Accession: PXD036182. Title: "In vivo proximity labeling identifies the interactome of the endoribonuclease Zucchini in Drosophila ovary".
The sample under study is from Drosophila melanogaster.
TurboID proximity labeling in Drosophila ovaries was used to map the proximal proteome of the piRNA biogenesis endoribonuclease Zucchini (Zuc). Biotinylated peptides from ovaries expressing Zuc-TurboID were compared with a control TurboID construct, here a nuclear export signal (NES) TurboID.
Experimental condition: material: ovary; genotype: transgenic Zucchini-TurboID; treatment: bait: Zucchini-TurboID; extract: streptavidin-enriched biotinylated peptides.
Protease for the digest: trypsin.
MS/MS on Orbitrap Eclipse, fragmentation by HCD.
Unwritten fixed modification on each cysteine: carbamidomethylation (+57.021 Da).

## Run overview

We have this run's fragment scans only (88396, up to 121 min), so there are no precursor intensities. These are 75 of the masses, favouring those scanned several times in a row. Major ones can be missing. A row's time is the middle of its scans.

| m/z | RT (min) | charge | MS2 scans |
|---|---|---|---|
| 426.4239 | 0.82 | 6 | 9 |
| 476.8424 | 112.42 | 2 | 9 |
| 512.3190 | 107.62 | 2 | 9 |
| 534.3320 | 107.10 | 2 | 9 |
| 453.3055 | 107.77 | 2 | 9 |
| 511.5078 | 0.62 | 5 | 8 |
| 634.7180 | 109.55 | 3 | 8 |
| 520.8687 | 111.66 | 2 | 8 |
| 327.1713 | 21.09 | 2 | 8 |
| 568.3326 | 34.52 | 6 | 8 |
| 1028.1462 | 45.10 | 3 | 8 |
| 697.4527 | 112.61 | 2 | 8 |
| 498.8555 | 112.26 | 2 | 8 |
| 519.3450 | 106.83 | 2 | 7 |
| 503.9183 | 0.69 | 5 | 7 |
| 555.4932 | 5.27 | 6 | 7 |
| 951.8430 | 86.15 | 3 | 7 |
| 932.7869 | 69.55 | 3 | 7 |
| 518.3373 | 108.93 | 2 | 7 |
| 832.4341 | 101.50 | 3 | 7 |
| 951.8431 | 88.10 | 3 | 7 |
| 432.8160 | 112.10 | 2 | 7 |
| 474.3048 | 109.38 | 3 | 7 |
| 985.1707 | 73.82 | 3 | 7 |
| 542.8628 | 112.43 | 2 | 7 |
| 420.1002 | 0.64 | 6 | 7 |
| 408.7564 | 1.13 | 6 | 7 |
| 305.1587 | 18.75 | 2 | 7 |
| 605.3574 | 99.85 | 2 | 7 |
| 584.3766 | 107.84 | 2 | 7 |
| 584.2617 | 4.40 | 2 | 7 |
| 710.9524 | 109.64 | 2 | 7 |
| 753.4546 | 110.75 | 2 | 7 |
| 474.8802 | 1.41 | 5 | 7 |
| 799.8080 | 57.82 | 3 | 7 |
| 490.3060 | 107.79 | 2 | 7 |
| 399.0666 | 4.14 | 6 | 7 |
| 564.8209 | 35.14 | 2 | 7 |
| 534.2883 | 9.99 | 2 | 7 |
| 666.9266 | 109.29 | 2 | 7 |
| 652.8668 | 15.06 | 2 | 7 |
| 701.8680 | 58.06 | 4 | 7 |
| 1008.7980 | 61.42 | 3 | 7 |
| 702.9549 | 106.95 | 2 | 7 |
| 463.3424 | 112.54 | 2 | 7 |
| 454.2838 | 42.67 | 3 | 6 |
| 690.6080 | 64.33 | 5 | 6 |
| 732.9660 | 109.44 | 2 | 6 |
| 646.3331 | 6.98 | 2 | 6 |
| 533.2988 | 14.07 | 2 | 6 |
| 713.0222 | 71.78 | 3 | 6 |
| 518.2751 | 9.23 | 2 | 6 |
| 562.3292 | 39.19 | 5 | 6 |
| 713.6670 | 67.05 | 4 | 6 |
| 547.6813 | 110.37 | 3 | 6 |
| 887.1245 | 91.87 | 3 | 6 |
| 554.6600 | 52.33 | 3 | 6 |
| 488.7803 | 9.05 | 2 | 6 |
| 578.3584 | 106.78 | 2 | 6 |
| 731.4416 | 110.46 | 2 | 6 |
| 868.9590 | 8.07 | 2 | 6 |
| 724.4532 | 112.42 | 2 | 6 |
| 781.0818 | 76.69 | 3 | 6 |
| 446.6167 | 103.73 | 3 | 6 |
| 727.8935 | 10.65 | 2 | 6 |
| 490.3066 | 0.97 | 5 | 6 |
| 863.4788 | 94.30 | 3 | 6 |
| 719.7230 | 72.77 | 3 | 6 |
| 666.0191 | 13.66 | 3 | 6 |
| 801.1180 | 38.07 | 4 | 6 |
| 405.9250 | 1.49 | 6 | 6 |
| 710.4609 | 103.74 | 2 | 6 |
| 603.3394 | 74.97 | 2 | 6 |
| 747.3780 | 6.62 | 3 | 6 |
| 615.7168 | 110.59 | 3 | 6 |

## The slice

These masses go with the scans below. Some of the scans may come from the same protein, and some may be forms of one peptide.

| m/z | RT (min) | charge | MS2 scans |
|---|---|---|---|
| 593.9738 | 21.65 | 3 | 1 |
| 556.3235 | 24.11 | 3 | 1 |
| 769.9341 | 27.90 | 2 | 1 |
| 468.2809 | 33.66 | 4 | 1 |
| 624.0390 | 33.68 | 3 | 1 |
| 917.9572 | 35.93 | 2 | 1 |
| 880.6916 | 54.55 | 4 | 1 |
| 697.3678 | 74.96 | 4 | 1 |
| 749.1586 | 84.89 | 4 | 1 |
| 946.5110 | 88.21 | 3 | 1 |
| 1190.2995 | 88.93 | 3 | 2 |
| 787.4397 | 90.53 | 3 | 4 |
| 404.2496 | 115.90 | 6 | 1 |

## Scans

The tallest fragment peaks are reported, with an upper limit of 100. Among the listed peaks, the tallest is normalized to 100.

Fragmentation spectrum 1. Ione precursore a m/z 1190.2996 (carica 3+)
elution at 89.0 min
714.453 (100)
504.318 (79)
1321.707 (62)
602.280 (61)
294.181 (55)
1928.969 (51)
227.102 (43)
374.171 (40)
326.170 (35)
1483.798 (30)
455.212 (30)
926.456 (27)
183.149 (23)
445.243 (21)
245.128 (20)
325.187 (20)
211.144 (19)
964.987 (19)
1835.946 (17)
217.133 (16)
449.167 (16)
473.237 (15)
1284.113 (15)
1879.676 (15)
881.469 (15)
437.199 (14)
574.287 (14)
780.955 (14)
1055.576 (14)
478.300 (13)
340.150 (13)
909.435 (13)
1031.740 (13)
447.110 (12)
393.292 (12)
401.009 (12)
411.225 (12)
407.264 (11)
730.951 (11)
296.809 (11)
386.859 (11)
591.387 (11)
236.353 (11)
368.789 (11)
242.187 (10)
Proposed sequence: FPEVEPLNPPVLAISEVTFRYNPEDPLPIFK as its M+1 isotope
Confidence: highly likely
Other candidates: -
From: ATP-binding cassette sub-family F member 3 (Dmel\CG9330, Q9VW13)
Annotated peaks: 714.453: y6 | 504.318: y4 | 1321.707: y23(2+) | 602.280: b5 | 294.181: y2 | 227.102: int PE | 374.171: b3 | 326.170: int PEV | 1483.798: y26(2+) | 455.212: int PEVE | 926.456: b8 | 183.149: int PL-28 | 445.243: a4 | 245.128: b2 | 325.187: int PLN | 211.144: int PL | 1835.946: y15 | 217.133: a2 | 473.237: b4 | 574.287: a5 | 1055.576: y9 | 478.300: int PPVLA | 909.435: b8-17 | 407.264: y3 | 591.387: int PPVLAI

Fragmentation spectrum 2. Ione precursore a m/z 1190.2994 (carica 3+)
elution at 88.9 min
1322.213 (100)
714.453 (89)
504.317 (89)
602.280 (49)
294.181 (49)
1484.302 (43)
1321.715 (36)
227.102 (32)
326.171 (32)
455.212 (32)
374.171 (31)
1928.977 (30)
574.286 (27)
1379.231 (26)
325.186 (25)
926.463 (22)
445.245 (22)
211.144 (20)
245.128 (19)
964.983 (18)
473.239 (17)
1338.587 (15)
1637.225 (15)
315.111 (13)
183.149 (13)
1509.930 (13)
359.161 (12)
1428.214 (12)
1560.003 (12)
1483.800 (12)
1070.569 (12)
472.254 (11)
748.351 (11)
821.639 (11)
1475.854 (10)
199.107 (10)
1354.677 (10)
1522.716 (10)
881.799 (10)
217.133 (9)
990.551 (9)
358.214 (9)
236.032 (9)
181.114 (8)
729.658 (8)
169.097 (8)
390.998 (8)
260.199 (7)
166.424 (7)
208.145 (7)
Proposed sequence: FPEVEPLNPPVLAISEVTFRYNPEDPLPIFK as its M+1 isotope
Confidence: highly likely
Other candidates: FPEVEPLNPPVLAISEVTFRYN[+0.9840]PEDPLPIFK (less likely)
Deamidation and a 13C precursor both add about 1 Da.
From: ATP-binding cassette sub-family F member 3 (Dmel\CG9330, Q9VW13)
Annotated peaks under the best match: 1322.213: y23(2+) 13C | 714.453: y6 | 504.317: y4 | 602.280: b5 | 294.181: y2 | 1484.302: y26(2+) 13C | 1321.715: y23(2+) | 326.171: int PEV | 455.212: int PEVE | 374.171: b3 | 574.286: a5 | 325.186: int PLN | 926.463: b8 | 445.245: a4 | 245.128: b2 | 473.239: b4 | 1483.800: y26(2+) | 217.133: a2 | 358.214: int PIF

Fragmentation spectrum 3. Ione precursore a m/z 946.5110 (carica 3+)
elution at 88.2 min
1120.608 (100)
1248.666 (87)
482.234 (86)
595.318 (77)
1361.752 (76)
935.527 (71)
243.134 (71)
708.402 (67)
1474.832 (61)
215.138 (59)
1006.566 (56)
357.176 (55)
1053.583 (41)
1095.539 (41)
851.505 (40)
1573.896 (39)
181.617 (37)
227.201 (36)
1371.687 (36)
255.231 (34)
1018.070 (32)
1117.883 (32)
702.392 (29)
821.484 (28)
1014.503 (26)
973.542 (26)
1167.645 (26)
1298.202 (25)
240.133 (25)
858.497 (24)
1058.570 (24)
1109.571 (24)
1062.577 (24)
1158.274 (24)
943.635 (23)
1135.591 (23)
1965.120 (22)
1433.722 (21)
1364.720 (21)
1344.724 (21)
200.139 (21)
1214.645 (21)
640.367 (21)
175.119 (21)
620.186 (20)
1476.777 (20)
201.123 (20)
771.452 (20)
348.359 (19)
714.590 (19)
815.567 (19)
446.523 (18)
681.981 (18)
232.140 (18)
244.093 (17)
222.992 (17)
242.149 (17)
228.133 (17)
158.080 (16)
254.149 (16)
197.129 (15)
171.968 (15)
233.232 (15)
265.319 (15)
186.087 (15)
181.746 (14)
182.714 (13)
Proposed sequence: IENFDLAFGEKVLLQNANLLLSYGR
Confidence: almost certain
Other candidates: -
From: ATP-binding cassette sub-family F member 3 (Dmel\CG9330, Q9VW13)
Annotated peaks: 1120.608: y10 | 1248.666: y11 | 482.234: y4 | 595.318: y5 | 1361.752: y12 | 935.527: y8 | 243.134: b2 | 708.402: y6 | 1474.832: y13 | 215.138: a2 | 1006.566: y9 | 357.176: b3 | 1053.583: y19(2+) | 851.505: y15(2+) | 1573.896: y14 | 1018.070: y18(2+) | 821.484: y7 | 1167.645: y21(2+) | 1298.202: y23(2+) | 1344.724: y12-17 | 200.139: int NL-28 | 175.119: y1 | 1476.777: b13 | 201.123: int LS | 232.140: y2 | 244.093: int EN | 242.149: int LQ | 228.133: int NL | 186.087: int NA

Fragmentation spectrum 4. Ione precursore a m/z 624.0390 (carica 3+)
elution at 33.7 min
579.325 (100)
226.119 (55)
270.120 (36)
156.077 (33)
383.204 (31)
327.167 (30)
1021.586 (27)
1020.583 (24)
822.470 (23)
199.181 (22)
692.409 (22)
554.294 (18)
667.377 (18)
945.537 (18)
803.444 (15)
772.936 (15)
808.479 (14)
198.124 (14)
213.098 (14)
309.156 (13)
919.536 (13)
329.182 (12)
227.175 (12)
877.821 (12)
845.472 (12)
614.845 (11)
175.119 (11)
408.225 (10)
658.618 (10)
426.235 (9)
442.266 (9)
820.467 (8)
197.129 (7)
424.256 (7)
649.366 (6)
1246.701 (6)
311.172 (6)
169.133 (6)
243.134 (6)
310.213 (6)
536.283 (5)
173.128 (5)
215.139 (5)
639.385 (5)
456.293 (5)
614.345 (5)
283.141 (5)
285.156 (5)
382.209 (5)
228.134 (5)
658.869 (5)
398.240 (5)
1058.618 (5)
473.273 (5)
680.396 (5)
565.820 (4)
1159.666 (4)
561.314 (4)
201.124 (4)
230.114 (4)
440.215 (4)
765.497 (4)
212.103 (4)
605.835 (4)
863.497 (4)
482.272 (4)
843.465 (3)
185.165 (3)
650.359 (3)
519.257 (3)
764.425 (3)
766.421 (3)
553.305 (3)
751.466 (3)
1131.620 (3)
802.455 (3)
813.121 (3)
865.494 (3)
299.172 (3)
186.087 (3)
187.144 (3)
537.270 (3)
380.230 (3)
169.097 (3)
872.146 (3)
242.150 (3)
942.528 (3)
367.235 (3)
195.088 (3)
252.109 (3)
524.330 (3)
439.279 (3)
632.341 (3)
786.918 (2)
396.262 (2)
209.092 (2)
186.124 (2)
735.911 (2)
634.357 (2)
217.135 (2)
Proposed sequence: IIVGQLSTIHGNIVLHR
Confidence: almost certain
Other candidates: -
From: ATP-binding cassette sub-family F member 3 (Dmel\CG9330, Q9VW13)
Annotated peaks: 822.470: y15(2+) | 199.181: a2 | 945.537: y8 | 772.936: y14(2+) | 808.479: y7 | 227.175: b2 | 614.845: y11-18(2+) | 175.119: y1 | 1246.701: y11 | 1058.618: y9 | 473.273: y8(2+) | 680.396: y12(2+) | 1159.666: y10 | 764.425: y14-17(2+) | 524.330: y4 | 735.911: y13-17(2+)

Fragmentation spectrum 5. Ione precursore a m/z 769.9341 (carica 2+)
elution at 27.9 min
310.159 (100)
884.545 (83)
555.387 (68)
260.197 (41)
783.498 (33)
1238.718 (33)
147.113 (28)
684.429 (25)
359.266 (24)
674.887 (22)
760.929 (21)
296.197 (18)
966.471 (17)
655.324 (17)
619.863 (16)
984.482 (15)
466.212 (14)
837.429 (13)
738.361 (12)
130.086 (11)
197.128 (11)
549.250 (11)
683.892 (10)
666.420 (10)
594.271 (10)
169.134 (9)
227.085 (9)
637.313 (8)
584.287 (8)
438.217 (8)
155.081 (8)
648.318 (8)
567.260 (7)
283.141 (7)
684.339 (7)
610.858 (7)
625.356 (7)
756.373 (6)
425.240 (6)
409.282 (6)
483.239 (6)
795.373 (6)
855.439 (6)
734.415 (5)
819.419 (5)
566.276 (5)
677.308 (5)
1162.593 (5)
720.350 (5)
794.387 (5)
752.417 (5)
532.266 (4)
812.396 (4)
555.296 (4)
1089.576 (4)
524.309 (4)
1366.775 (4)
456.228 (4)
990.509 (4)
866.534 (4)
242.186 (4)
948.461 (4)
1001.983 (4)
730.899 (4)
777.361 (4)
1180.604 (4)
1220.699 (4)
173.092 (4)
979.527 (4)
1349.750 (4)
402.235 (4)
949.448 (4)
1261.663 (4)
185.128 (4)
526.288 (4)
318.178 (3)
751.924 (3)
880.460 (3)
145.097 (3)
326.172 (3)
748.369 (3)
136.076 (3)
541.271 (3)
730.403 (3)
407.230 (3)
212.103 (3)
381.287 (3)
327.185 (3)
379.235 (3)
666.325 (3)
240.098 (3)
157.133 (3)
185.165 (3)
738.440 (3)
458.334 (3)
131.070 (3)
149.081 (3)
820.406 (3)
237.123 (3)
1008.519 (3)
Proposed sequence: ATQK[+226.0776]TVEPVVIK
Confidence: highly likely
Other candidates: -
From: RE73736p (spoon, Q7KVW1)
Annotated peaks: 884.545: y8 | 555.387: y5 | 260.197: y2 | 783.498: y7 | 1238.718: y9 | 147.113: y1 | 684.429: y6 | 359.266: y3 | 674.887: y10-18(2+) | 760.929: precursor-18(2+) | 296.197: int PVV | 966.471: b7-18 | 655.324: b4 | 619.863: y9(2+) | 984.482: b7 | 837.429: b6-18 | 738.361: b5-18 | 130.086: y1-17 | 197.128: int PV | 683.892: y10(2+) | 666.420: y6-18 | 169.134: int PV-28 | 637.313: b4-18 | 584.287: int TQK[+226.0776] | 438.217: int K[+226.0776]T-18 | 155.081: b2-18 | 283.141: b3-18 | 684.339: int K[+226.0776]TVE | 610.858: y9-18(2+) | 756.373: b5 | 425.240: int VEPV | 409.282: int PVVI | 483.239: int QK[+226.0776] | 855.439: b6 | 734.415: y11(2+) | 566.276: int TQK[+226.0776]-18 | 1162.593: b9-18 | 532.266: b8-18(2+) | 555.296: int K[+226.0776]TV | 1366.775: y10 | 456.228: int K[+226.0776]T | 866.534: y8-18 | 242.186: y2-18 | 1180.604: b9 | 1220.699: y9-18 | 173.092: b2 | 1349.750: y10-17 | 1261.663: b10-18 | 145.097: a2 | 326.172: int VEP | 541.271: b8(2+) | 458.334: y4

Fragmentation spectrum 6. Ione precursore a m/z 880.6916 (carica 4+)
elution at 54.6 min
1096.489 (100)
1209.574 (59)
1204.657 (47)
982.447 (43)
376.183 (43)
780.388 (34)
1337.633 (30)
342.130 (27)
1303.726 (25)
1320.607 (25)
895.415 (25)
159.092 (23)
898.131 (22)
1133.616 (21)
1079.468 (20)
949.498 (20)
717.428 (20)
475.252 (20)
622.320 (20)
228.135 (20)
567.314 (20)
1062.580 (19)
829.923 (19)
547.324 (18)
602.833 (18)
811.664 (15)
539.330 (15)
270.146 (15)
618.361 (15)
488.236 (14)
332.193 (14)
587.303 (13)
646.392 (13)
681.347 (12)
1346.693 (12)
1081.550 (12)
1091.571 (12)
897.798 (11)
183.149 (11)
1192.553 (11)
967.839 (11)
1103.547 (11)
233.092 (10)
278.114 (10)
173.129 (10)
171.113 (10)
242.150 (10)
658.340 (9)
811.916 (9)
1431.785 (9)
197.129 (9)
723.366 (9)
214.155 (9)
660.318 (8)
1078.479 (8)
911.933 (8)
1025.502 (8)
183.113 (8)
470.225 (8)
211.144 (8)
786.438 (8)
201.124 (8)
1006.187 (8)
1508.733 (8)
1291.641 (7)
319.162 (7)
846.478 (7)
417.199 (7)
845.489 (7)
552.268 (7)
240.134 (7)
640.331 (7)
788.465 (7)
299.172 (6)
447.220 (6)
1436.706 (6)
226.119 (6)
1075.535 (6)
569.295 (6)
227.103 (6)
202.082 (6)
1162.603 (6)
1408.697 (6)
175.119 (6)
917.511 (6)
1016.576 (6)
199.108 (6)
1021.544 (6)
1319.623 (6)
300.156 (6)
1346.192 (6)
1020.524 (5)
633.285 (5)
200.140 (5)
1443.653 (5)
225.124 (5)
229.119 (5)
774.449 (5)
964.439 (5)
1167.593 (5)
Proposed sequence: YNPEDPLPIFKGVNLSATSDSRICIVGEN[+0.9840]GAGK
Confidence: highly likely
Other candidates: -
From: ATP-binding cassette sub-family F member 3 (Dmel\CG9330, Q9VW13)
Annotated peaks: 898.131: y26(3+) 13C | 332.193: y4 | 681.347: y13(2+) | 1346.693: y26(2+) 13C | 1081.550: y31(3+) | 897.798: y26(3+) | 967.839: y28(3+) | 1103.547: y22(2+) | 278.114: b2 | 911.933: y18(2+) | 1025.502: y20(2+) | 1006.187: y29(3+) | 447.220: y5 | 1346.192: y26(2+) | 633.285: y7 | 1167.593: y23(2+)

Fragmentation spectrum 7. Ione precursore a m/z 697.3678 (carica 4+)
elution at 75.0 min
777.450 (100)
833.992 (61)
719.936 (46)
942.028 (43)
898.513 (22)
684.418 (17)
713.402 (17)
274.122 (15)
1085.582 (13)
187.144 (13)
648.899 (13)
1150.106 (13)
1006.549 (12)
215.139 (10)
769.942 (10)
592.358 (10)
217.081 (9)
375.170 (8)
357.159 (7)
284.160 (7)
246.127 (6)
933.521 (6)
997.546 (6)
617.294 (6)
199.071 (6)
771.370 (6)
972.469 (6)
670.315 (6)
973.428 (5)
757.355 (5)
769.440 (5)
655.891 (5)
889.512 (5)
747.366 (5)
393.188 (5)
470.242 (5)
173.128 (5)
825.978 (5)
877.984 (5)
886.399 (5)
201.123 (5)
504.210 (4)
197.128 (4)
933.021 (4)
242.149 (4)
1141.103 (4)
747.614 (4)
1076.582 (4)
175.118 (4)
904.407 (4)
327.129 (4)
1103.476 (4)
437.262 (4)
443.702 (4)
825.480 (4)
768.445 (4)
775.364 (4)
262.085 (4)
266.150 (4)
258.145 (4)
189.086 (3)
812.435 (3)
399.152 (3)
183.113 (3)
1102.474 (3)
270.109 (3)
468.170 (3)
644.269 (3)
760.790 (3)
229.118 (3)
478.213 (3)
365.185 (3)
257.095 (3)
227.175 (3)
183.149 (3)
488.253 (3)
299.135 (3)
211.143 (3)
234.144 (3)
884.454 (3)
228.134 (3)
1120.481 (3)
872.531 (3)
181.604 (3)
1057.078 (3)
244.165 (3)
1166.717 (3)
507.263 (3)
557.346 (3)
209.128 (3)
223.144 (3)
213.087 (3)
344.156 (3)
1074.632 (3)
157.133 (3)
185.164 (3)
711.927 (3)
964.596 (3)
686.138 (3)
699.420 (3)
Proposed sequence: ICTIEGTESEIDAALAMIRQRLPAK
Confidence: almost certain
Other candidates: -
From: RE73736p (spoon, Q7KVW1)
Annotated peaks: 777.450: y14(2+) | 833.992: y15(2+) | 719.936: y13(2+) | 942.028: y17(2+) | 898.513: y16(2+) | 684.418: y12(2+) | 274.122: b2 | 1085.582: y20(2+) | 187.144: int TI-28 | 648.899: y11(2+) | 1150.106: y21(2+) | 1006.549: y18(2+) | 215.139: int TI | 592.358: y10(2+) | 217.081: int ES | 375.170: b3 | 357.159: b3-18 | 246.127: a2 | 933.521: y17-17(2+) | 997.546: y18-18(2+) | 617.294: b5 | 199.071: int ES-18 | 973.428: b9-18 | 757.355: b7-18 | 889.512: y16-18(2+) | 747.366: a7 | 470.242: b4-18 | 825.978: y15-17(2+) 13C | 886.399: b8-18 | 201.123: y2-17 | 504.210: int CTIE | 197.128: int TI-18 | 933.021: y17-18(2+) | 1141.103: y21-18(2+) | 1076.582: y20-18(2+) | 904.407: b8 | 1103.476: b10-18 13C | 825.480: y15-17(2+) | 768.445: y14-18(2+) | 775.364: b7 | 262.085: int CT | 189.086: int ES-28 | 1102.474: b10-18 | 229.118: int ID | 183.149: int LP-28 | 488.253: b4 | 211.143: int LP | 1120.481: b10 | 1057.078: y19(2+) | 964.596: y8-17

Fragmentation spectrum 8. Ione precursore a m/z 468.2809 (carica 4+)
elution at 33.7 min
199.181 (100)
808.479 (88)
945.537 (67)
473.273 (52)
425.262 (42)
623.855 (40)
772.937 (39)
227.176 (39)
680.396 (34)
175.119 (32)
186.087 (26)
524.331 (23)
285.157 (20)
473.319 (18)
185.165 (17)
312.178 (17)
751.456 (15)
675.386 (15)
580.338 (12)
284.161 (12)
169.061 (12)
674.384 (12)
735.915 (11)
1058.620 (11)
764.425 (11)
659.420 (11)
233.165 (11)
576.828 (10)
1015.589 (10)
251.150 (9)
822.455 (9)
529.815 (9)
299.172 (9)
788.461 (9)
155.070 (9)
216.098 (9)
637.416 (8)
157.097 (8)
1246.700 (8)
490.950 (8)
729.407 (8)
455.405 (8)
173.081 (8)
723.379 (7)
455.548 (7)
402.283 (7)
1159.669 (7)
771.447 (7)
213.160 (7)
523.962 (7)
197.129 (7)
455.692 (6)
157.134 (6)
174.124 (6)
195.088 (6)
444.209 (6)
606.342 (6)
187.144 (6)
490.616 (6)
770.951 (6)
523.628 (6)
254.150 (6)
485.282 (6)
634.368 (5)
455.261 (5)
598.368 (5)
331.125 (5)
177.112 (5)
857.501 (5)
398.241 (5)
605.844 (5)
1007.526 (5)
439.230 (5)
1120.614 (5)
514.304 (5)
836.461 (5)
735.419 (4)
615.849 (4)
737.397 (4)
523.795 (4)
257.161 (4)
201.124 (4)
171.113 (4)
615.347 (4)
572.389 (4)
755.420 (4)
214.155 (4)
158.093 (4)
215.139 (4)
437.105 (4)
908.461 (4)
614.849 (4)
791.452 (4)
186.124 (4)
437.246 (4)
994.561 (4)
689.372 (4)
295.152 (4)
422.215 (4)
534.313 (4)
The same neutral mass as scan 4, in a different charge state and at about the same time. Shared peaks include that scan's y7, y8, y8(2+), y9, y10, y11, y12(2+) and y14(2+).
Proposed sequence: IIVGQLSTIHGNIVLHR
Confidence: almost certain
Other candidates: -
From: ATP-binding cassette sub-family F member 3 (Dmel\CG9330, Q9VW13)
Annotated peaks: 199.181: a2 | 808.479: y7 | 945.537: y8 | 473.273: y8(2+) | 425.262: y3 | 623.855: y11(2+) | 772.937: y14(2+) | 227.176: b2 | 680.396: y12(2+) | 175.119: y1 | 186.087: int GQ | 524.331: y4 | 285.157: int VGQ | 185.165: int IV-28 | 312.178: y2 | 751.456: y6 | 580.338: y10(2+) | 735.915: y13-17(2+) | 1058.620: y9 | 764.425: y14-17(2+) | 251.150: int IH | 529.815: y9(2+) | 299.172: int GQL | 637.416: y5 | 157.097: int VG | 1246.700: y11 | 1159.669: y10 | 213.160: int IV | 197.129: int TI-18 | 195.088: int HG | 187.144: int TI-28 | 398.241: int IVGQ | 439.230: int STIH | 735.419: y13-18(2+) | 615.849: y11-17(2+) 13C | 201.124: int LS | 615.347: y11-17(2+) | 158.093: y1-17 | 215.139: int TI | 614.849: y11-18(2+) | 791.452: y7-17 | 295.152: y2-17 | 422.215: int IHGN
Likely interfering peptide: SQQSAGKEYVAIFKLHGAVESVAKVR, charge 6, m/z 467.93; its peaks: 216.098: b2 | 402.283: y3 | 473.319: y4 | 572.389: y5 | 659.420: y6 | 788.461: y7 | 1015.589: y10

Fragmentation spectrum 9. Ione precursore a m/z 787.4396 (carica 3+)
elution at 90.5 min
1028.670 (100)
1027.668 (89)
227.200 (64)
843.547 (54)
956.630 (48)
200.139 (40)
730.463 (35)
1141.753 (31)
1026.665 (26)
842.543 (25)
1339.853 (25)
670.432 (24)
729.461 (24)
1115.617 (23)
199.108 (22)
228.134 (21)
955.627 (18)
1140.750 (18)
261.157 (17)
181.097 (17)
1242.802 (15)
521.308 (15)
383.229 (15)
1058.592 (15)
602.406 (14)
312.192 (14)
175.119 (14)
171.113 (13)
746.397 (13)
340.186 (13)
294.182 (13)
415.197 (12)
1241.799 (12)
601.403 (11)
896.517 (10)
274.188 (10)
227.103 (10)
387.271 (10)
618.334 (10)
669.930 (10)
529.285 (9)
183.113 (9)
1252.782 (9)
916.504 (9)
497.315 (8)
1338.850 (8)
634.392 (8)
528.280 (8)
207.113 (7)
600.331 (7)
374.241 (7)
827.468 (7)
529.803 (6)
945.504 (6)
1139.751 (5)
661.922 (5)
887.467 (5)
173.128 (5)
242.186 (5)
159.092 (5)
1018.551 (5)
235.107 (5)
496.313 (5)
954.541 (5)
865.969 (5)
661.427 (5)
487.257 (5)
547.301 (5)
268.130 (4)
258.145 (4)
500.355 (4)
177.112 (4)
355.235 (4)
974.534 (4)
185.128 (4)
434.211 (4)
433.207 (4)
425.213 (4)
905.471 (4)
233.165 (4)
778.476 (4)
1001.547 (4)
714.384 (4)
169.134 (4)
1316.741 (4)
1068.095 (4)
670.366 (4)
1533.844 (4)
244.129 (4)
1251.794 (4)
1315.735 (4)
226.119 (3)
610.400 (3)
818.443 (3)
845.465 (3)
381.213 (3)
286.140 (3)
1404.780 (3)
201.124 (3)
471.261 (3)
Proposed sequence: NLPEIFLFASLGPNNVIFINK
Confidence: highly likely
Other candidates: -
From: RE73736p (spoon, Q7KVW1)
Annotated peaks: 200.139: a2 | 1115.617: y10 | 228.134: b2 | 261.157: y2 | 521.308: y4 | 1058.592: y9 | 634.392: y5 | 374.241: y3 | 827.468: b7 | 529.803: y9(2+) | 1018.551: y18(2+) | 974.534: b8 | 714.384: b6 | 1316.741: y12 13C | 1533.844: y14 | 244.129: y2-17 | 1315.735: y12

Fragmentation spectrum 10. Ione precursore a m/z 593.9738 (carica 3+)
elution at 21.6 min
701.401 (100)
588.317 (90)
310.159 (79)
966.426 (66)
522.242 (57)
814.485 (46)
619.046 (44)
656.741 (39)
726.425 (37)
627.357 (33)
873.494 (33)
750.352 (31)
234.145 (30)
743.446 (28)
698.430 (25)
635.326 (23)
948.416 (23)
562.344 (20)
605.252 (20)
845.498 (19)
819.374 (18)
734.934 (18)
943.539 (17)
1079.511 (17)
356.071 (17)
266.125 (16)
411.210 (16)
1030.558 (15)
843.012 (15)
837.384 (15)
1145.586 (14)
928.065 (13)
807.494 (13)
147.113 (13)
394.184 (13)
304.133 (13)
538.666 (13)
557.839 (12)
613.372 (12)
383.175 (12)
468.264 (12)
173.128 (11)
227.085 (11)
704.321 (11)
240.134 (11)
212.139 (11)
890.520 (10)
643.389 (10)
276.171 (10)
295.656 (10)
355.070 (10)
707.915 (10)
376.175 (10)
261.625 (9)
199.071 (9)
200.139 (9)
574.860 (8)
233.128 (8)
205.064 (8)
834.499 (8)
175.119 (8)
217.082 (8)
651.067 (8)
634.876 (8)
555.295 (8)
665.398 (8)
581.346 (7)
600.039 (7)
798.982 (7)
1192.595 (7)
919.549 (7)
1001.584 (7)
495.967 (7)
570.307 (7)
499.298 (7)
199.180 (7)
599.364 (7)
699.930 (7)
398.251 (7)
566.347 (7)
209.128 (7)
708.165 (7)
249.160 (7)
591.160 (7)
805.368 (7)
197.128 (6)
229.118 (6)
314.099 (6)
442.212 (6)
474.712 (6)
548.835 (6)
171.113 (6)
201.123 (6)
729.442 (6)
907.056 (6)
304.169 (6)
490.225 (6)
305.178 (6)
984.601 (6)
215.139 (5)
Proposed sequence: HQQQIDSEILK[+226.0776]SK
Confidence: highly likely
Other candidates: -
From: RE73736p (spoon, Q7KVW1)
Annotated peaks: 701.401: y4 | 588.317: y3 | 966.426: b8 | 522.242: b4 | 814.485: y5 | 750.352: b6 | 234.145: y2 | 635.326: b5 | 948.416: b8-18 | 819.374: b7-18 | 1079.511: b9 | 266.125: b2 | 1030.558: y7 | 837.384: b7 | 1145.586: y8 | 147.113: y1 | 394.184: b3 | 468.264: int LK[+226.0776] | 376.175: b3-18 | 261.625: b4(2+) | 199.071: int SE-18 | 217.082: int SE | 555.295: int LK[+226.0776]S | 581.346: int ILK[+226.0776] | 1192.595: b10 | 570.307: y3-18 | 229.118: int ID | 442.212: int K[+226.0776]S | 474.712: b8-18(2+) | 201.123: int ID-28

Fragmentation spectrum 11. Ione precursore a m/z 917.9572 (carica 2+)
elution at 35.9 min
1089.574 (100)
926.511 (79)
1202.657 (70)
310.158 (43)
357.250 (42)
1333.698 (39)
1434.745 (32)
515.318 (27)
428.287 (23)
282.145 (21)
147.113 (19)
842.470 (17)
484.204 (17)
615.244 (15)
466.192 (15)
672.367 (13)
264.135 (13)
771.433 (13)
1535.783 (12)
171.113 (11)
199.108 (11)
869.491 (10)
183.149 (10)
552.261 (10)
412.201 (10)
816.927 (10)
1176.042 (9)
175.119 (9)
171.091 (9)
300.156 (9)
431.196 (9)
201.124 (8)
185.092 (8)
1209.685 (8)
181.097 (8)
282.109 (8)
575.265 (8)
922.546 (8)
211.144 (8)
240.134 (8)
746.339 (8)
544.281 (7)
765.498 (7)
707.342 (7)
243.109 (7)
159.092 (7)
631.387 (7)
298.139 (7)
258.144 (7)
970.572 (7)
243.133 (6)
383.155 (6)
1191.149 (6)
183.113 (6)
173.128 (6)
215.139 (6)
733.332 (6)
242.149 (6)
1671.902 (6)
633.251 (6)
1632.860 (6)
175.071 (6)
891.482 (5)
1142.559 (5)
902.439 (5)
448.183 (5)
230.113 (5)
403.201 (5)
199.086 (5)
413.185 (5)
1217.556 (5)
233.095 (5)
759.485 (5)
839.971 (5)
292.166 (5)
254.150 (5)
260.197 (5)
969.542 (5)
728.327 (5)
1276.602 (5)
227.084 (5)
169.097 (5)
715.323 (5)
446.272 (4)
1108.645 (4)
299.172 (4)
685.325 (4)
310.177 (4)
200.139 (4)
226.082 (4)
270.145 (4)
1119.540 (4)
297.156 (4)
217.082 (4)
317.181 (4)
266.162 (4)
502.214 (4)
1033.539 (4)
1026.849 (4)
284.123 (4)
Proposed sequence: DSPTTMLYGK[+226.0776]SAPIK
Confidence: highly likely
Other candidates: -
From: RE73736p (spoon, Q7KVW1)
Annotated peaks: 1089.574: y8 | 926.511: y7 | 1202.657: y9 | 357.250: y3 | 1333.698: y10 | 1434.745: y11 | 515.318: y5 | 428.287: y4 | 282.145: int PTT-18 | 147.113: y1 | 484.204: b5-18 | 615.244: b6-18 | 1535.783: y12 | 171.113: int PT-28 | 199.108: int PT | 869.491: y6 | 183.149: int PI-28 | 412.201: int GK[+226.0776] | 816.927: y13(2+) | 300.156: int PTT | 431.196: int PTTM | 185.092: int SP | 181.097: int PT-18 | 282.109: b3-18 | 575.265: int YGK[+226.0776] | 211.144: int PI | 746.339: b7 | 544.281: int PTTML | 707.342: int PTTMLY | 383.155: b4-18 | 633.251: b6 | 1632.860: y13 | 175.071: a2 | 233.095: int TM | 260.197: y2 | 728.327: b7-18 | 169.097: int AP | 502.214: b5

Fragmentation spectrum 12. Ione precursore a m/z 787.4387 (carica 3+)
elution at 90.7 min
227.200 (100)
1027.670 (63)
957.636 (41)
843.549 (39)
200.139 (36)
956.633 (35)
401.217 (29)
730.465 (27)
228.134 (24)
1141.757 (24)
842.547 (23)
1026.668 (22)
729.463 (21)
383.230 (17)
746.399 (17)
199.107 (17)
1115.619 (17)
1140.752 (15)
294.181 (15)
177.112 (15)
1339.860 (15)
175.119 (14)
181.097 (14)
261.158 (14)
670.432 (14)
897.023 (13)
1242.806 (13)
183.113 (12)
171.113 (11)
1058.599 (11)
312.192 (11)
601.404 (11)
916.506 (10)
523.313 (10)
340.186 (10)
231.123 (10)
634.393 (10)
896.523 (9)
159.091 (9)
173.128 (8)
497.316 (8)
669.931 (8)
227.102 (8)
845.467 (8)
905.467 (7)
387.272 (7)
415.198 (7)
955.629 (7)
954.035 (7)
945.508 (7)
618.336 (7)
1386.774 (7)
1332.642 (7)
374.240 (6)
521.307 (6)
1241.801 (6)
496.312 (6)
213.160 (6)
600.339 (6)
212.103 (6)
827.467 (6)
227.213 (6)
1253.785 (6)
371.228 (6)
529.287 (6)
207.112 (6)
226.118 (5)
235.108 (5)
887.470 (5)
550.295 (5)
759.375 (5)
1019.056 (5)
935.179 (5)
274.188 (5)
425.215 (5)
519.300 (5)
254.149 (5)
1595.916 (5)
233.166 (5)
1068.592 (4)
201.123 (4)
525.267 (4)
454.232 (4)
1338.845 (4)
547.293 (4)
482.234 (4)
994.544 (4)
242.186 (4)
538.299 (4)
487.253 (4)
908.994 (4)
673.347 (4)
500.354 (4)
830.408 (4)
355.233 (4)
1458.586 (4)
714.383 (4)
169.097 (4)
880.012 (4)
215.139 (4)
Same precursor as scan 9 and at about the same time. Shared peaks include scan 9's b6, b7, y2, y3, y4, y5, y9 and y10.
Proposed sequence: NLPEIFLFASLGPNNVIFINK
Confidence: highly likely
Other candidates: -
From: RE73736p (spoon, Q7KVW1)
Annotated peaks: 200.139: a2 | 228.134: b2 | 1115.619: y10 | 261.158: y2 | 1058.599: y9 | 634.393: y5 | 954.035: y17(2+) | 1386.774: y13 | 374.240: y3 | 521.307: y4 | 827.467: b7 | 454.232: b4 | 714.383: b6

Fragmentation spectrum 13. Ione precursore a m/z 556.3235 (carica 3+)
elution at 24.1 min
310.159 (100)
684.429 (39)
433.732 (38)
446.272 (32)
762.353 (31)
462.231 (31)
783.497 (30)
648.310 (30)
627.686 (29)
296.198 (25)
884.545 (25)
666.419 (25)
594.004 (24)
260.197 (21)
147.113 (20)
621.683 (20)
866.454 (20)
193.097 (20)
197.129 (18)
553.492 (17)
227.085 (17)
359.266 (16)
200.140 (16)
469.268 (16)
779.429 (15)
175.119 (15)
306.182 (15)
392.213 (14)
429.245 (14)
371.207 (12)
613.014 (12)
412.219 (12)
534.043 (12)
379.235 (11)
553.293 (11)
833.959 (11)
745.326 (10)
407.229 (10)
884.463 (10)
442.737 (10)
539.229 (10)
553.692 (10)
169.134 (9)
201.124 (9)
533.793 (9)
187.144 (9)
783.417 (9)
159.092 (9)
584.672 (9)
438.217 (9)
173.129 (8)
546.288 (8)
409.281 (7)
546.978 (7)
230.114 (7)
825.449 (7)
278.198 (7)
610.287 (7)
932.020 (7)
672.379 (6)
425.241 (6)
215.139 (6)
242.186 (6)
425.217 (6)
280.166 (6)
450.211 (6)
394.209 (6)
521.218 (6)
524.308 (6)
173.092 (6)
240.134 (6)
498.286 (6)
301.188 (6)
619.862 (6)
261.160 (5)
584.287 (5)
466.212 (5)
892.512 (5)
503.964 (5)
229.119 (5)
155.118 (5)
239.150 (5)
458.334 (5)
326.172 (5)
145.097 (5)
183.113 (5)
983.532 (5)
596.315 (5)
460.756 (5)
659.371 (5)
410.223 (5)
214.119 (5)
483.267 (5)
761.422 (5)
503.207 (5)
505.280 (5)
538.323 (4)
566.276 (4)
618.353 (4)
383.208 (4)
Relative to scan 5, the neutral mass is about 128.10 Da heavier. The peaks in common include that scan's y1, y2, y3, y4, y6, y7, y8 and y9(2+). Moved by the same mass: that scan's b2 to 301.188 (b3 here), b4 to 783.417 (b5 here), b5 to 884.463 (b6 here), b6 to 983.532 (b7 here).
Proposed sequence: KATQK[+226.0776]TVEPVVIK
Confidence: highly likely
Other candidates: -
From: RE73736p (spoon, Q7KVW1)
Annotated peaks: 684.429: y6 | 433.732: b6-18(2+) | 783.497: y7 | 296.198: int PVV | 884.545: y8 | 666.419: y6-18 | 260.197: y2 | 147.113: y1 | 866.454: b6-18 | 359.266: y3 | 200.140: b2 | 392.213: b5(2+) | 429.245: b4 | 412.219: b4-17 | 884.463: b6 | 442.737: b6(2+) | 783.417: b5 | 409.281: int PVVI | 278.198: y5(2+) | 425.241: int VEPV | 242.186: y2-18 | 301.188: b3 | 619.862: y9(2+) | 584.287: int TQK[+226.0776] | 458.334: y4 | 326.172: int VEP | 183.113: b2-17 | 983.532: b7 | 596.315: b9-18(2+) | 483.267: b7-18(2+) | 761.422: y12-17(2+) | 566.276: int TQK[+226.0776]-18 | 383.208: b5-18(2+)

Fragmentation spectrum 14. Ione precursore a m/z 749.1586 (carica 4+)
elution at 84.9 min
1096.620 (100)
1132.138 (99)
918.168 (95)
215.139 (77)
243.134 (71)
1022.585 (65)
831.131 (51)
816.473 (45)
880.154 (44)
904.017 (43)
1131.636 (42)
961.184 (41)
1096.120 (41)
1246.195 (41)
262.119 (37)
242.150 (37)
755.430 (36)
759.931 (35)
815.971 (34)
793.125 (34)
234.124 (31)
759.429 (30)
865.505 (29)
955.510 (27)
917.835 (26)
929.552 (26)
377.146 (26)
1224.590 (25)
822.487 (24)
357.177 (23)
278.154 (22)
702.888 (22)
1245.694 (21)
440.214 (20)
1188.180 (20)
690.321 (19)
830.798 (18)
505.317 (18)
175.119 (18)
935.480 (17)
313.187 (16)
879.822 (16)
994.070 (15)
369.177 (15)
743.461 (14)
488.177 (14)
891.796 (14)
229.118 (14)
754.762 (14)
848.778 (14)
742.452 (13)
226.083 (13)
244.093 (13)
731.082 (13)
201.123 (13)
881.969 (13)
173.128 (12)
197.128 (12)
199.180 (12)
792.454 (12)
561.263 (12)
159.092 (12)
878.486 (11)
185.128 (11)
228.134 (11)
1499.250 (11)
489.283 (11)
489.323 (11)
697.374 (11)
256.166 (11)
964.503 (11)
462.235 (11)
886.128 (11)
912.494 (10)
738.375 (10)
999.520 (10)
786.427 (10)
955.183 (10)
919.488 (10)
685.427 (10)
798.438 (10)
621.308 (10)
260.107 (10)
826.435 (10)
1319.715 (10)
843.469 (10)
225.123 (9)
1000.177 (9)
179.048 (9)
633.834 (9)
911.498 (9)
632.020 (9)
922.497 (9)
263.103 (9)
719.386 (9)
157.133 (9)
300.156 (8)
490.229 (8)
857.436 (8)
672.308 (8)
Compared with scan 3, this peptide measures about 156.09 Da heavier. Recurring here: scan 3's b2, b3 and y1. Shifted by that mass, divided by the ion's charge: that scan's y15(2+) to 929.552 (y16(2+) here), y18(2+) to 1096.120 (y19(2+) here), y19(2+) to 1131.636 (y20(2+) here), y21(2+) to 1245.694 (y22(2+) here).
Proposed sequence: IENFDLAFGEKVLLQNANLLLSYGRR
Confidence: almost certain
Other candidates: -
From: ATP-binding cassette sub-family F member 3 (Dmel\CG9330, Q9VW13)
Annotated peaks: 1096.620: y19(2+) 13C | 1132.138: y20(2+) 13C | 215.139: a2 | 243.134: b2 | 1022.585: y18(2+) | 831.131: y22(3+) 13C | 816.473: y14(2+) 13C | 880.154: y23(3+) 13C | 1131.636: y20(2+) | 1096.120: y19(2+) | 1246.195: y22(2+) 13C | 759.931: y13(2+) 13C | 815.971: y14(2+) | 759.429: y13(2+) | 865.505: y15(2+) | 917.835: y24(3+) | 929.552: y16(2+) | 377.146: int NFD | 357.177: b3 | 702.888: y12(2+) | 1245.694: y22(2+) | 1188.180: y21(2+) | 830.798: y22(3+) | 175.119: y1 | 879.822: y23(3+) | 994.070: y17(2+) | 754.762: y20(3+) | 731.082: y19(3+) | 792.454: y21(3+) | 462.235: int FGEK | 786.427: b14-18(2+) | 621.308: y5-17 | 225.123: b2-18 | 300.156: int DLA | 490.229: int NFDL

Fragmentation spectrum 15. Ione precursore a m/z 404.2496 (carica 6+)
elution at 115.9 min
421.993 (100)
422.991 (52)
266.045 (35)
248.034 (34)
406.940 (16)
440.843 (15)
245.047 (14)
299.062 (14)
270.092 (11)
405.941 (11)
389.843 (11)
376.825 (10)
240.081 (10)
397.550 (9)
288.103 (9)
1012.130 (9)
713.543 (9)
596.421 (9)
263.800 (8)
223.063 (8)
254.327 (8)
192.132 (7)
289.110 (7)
Proposed sequence: unknown

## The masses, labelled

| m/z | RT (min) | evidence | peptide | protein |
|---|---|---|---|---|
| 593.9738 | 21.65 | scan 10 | HQQQIDSEILK[+226.0776]SK | spoon |
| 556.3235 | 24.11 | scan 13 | KATQK[+226.0776]TVEPVVIK | spoon |
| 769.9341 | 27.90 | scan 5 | ATQK[+226.0776]TVEPVVIK | spoon |
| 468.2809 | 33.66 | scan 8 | IIVGQLSTIHGNIVLHR | ATP-binding cassette sub-family F member 3 (Q9VW13) |
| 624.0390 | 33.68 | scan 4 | IIVGQLSTIHGNIVLHR | ATP-binding cassette sub-family F member 3 (Q9VW13) |
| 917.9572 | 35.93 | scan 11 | DSPTTMLYGK[+226.0776]SAPIK | spoon |
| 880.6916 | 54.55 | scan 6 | YNPEDPLPIFKGVNLSATSDSRICIVGEN[+0.9840]GAGK | ATP-binding cassette sub-family F member 3 (Q9VW13) |
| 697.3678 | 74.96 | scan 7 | ICTIEGTESEIDAALAMIRQRLPAK | spoon |
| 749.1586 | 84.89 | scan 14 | IENFDLAFGEKVLLQNANLLLSYGRR | ATP-binding cassette sub-family F member 3 (Q9VW13) |
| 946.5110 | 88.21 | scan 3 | IENFDLAFGEKVLLQNANLLLSYGR | ATP-binding cassette sub-family F member 3 (Q9VW13) |
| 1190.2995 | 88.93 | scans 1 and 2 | FPEVEPLNPPVLAISEVTFRYNPEDPLPIFK as its M+1 isotope | ATP-binding cassette sub-family F member 3 (Q9VW13) |
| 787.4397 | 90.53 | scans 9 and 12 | NLPEIFLFASLGPNNVIFINK | spoon |
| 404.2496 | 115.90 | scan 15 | not assigned | - |

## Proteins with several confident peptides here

- Scans 1, 2, 3, 4, 6, 8 and 14: 5 peptides of ATP-binding cassette sub-family F member 3 (Dmel\CG9330, Q9VW13). These scans cover residues 180-205, 480-532 and 538-554 of its 708 residues.
- Scans 5, 7, 9, 10, 11, 12 and 13: 6 peptides of RE73736p (spoon, Q7KVW1). These scans cover residues 119-133, 145-157, 196-208, 356-380 and 572-592 of its 607 residues.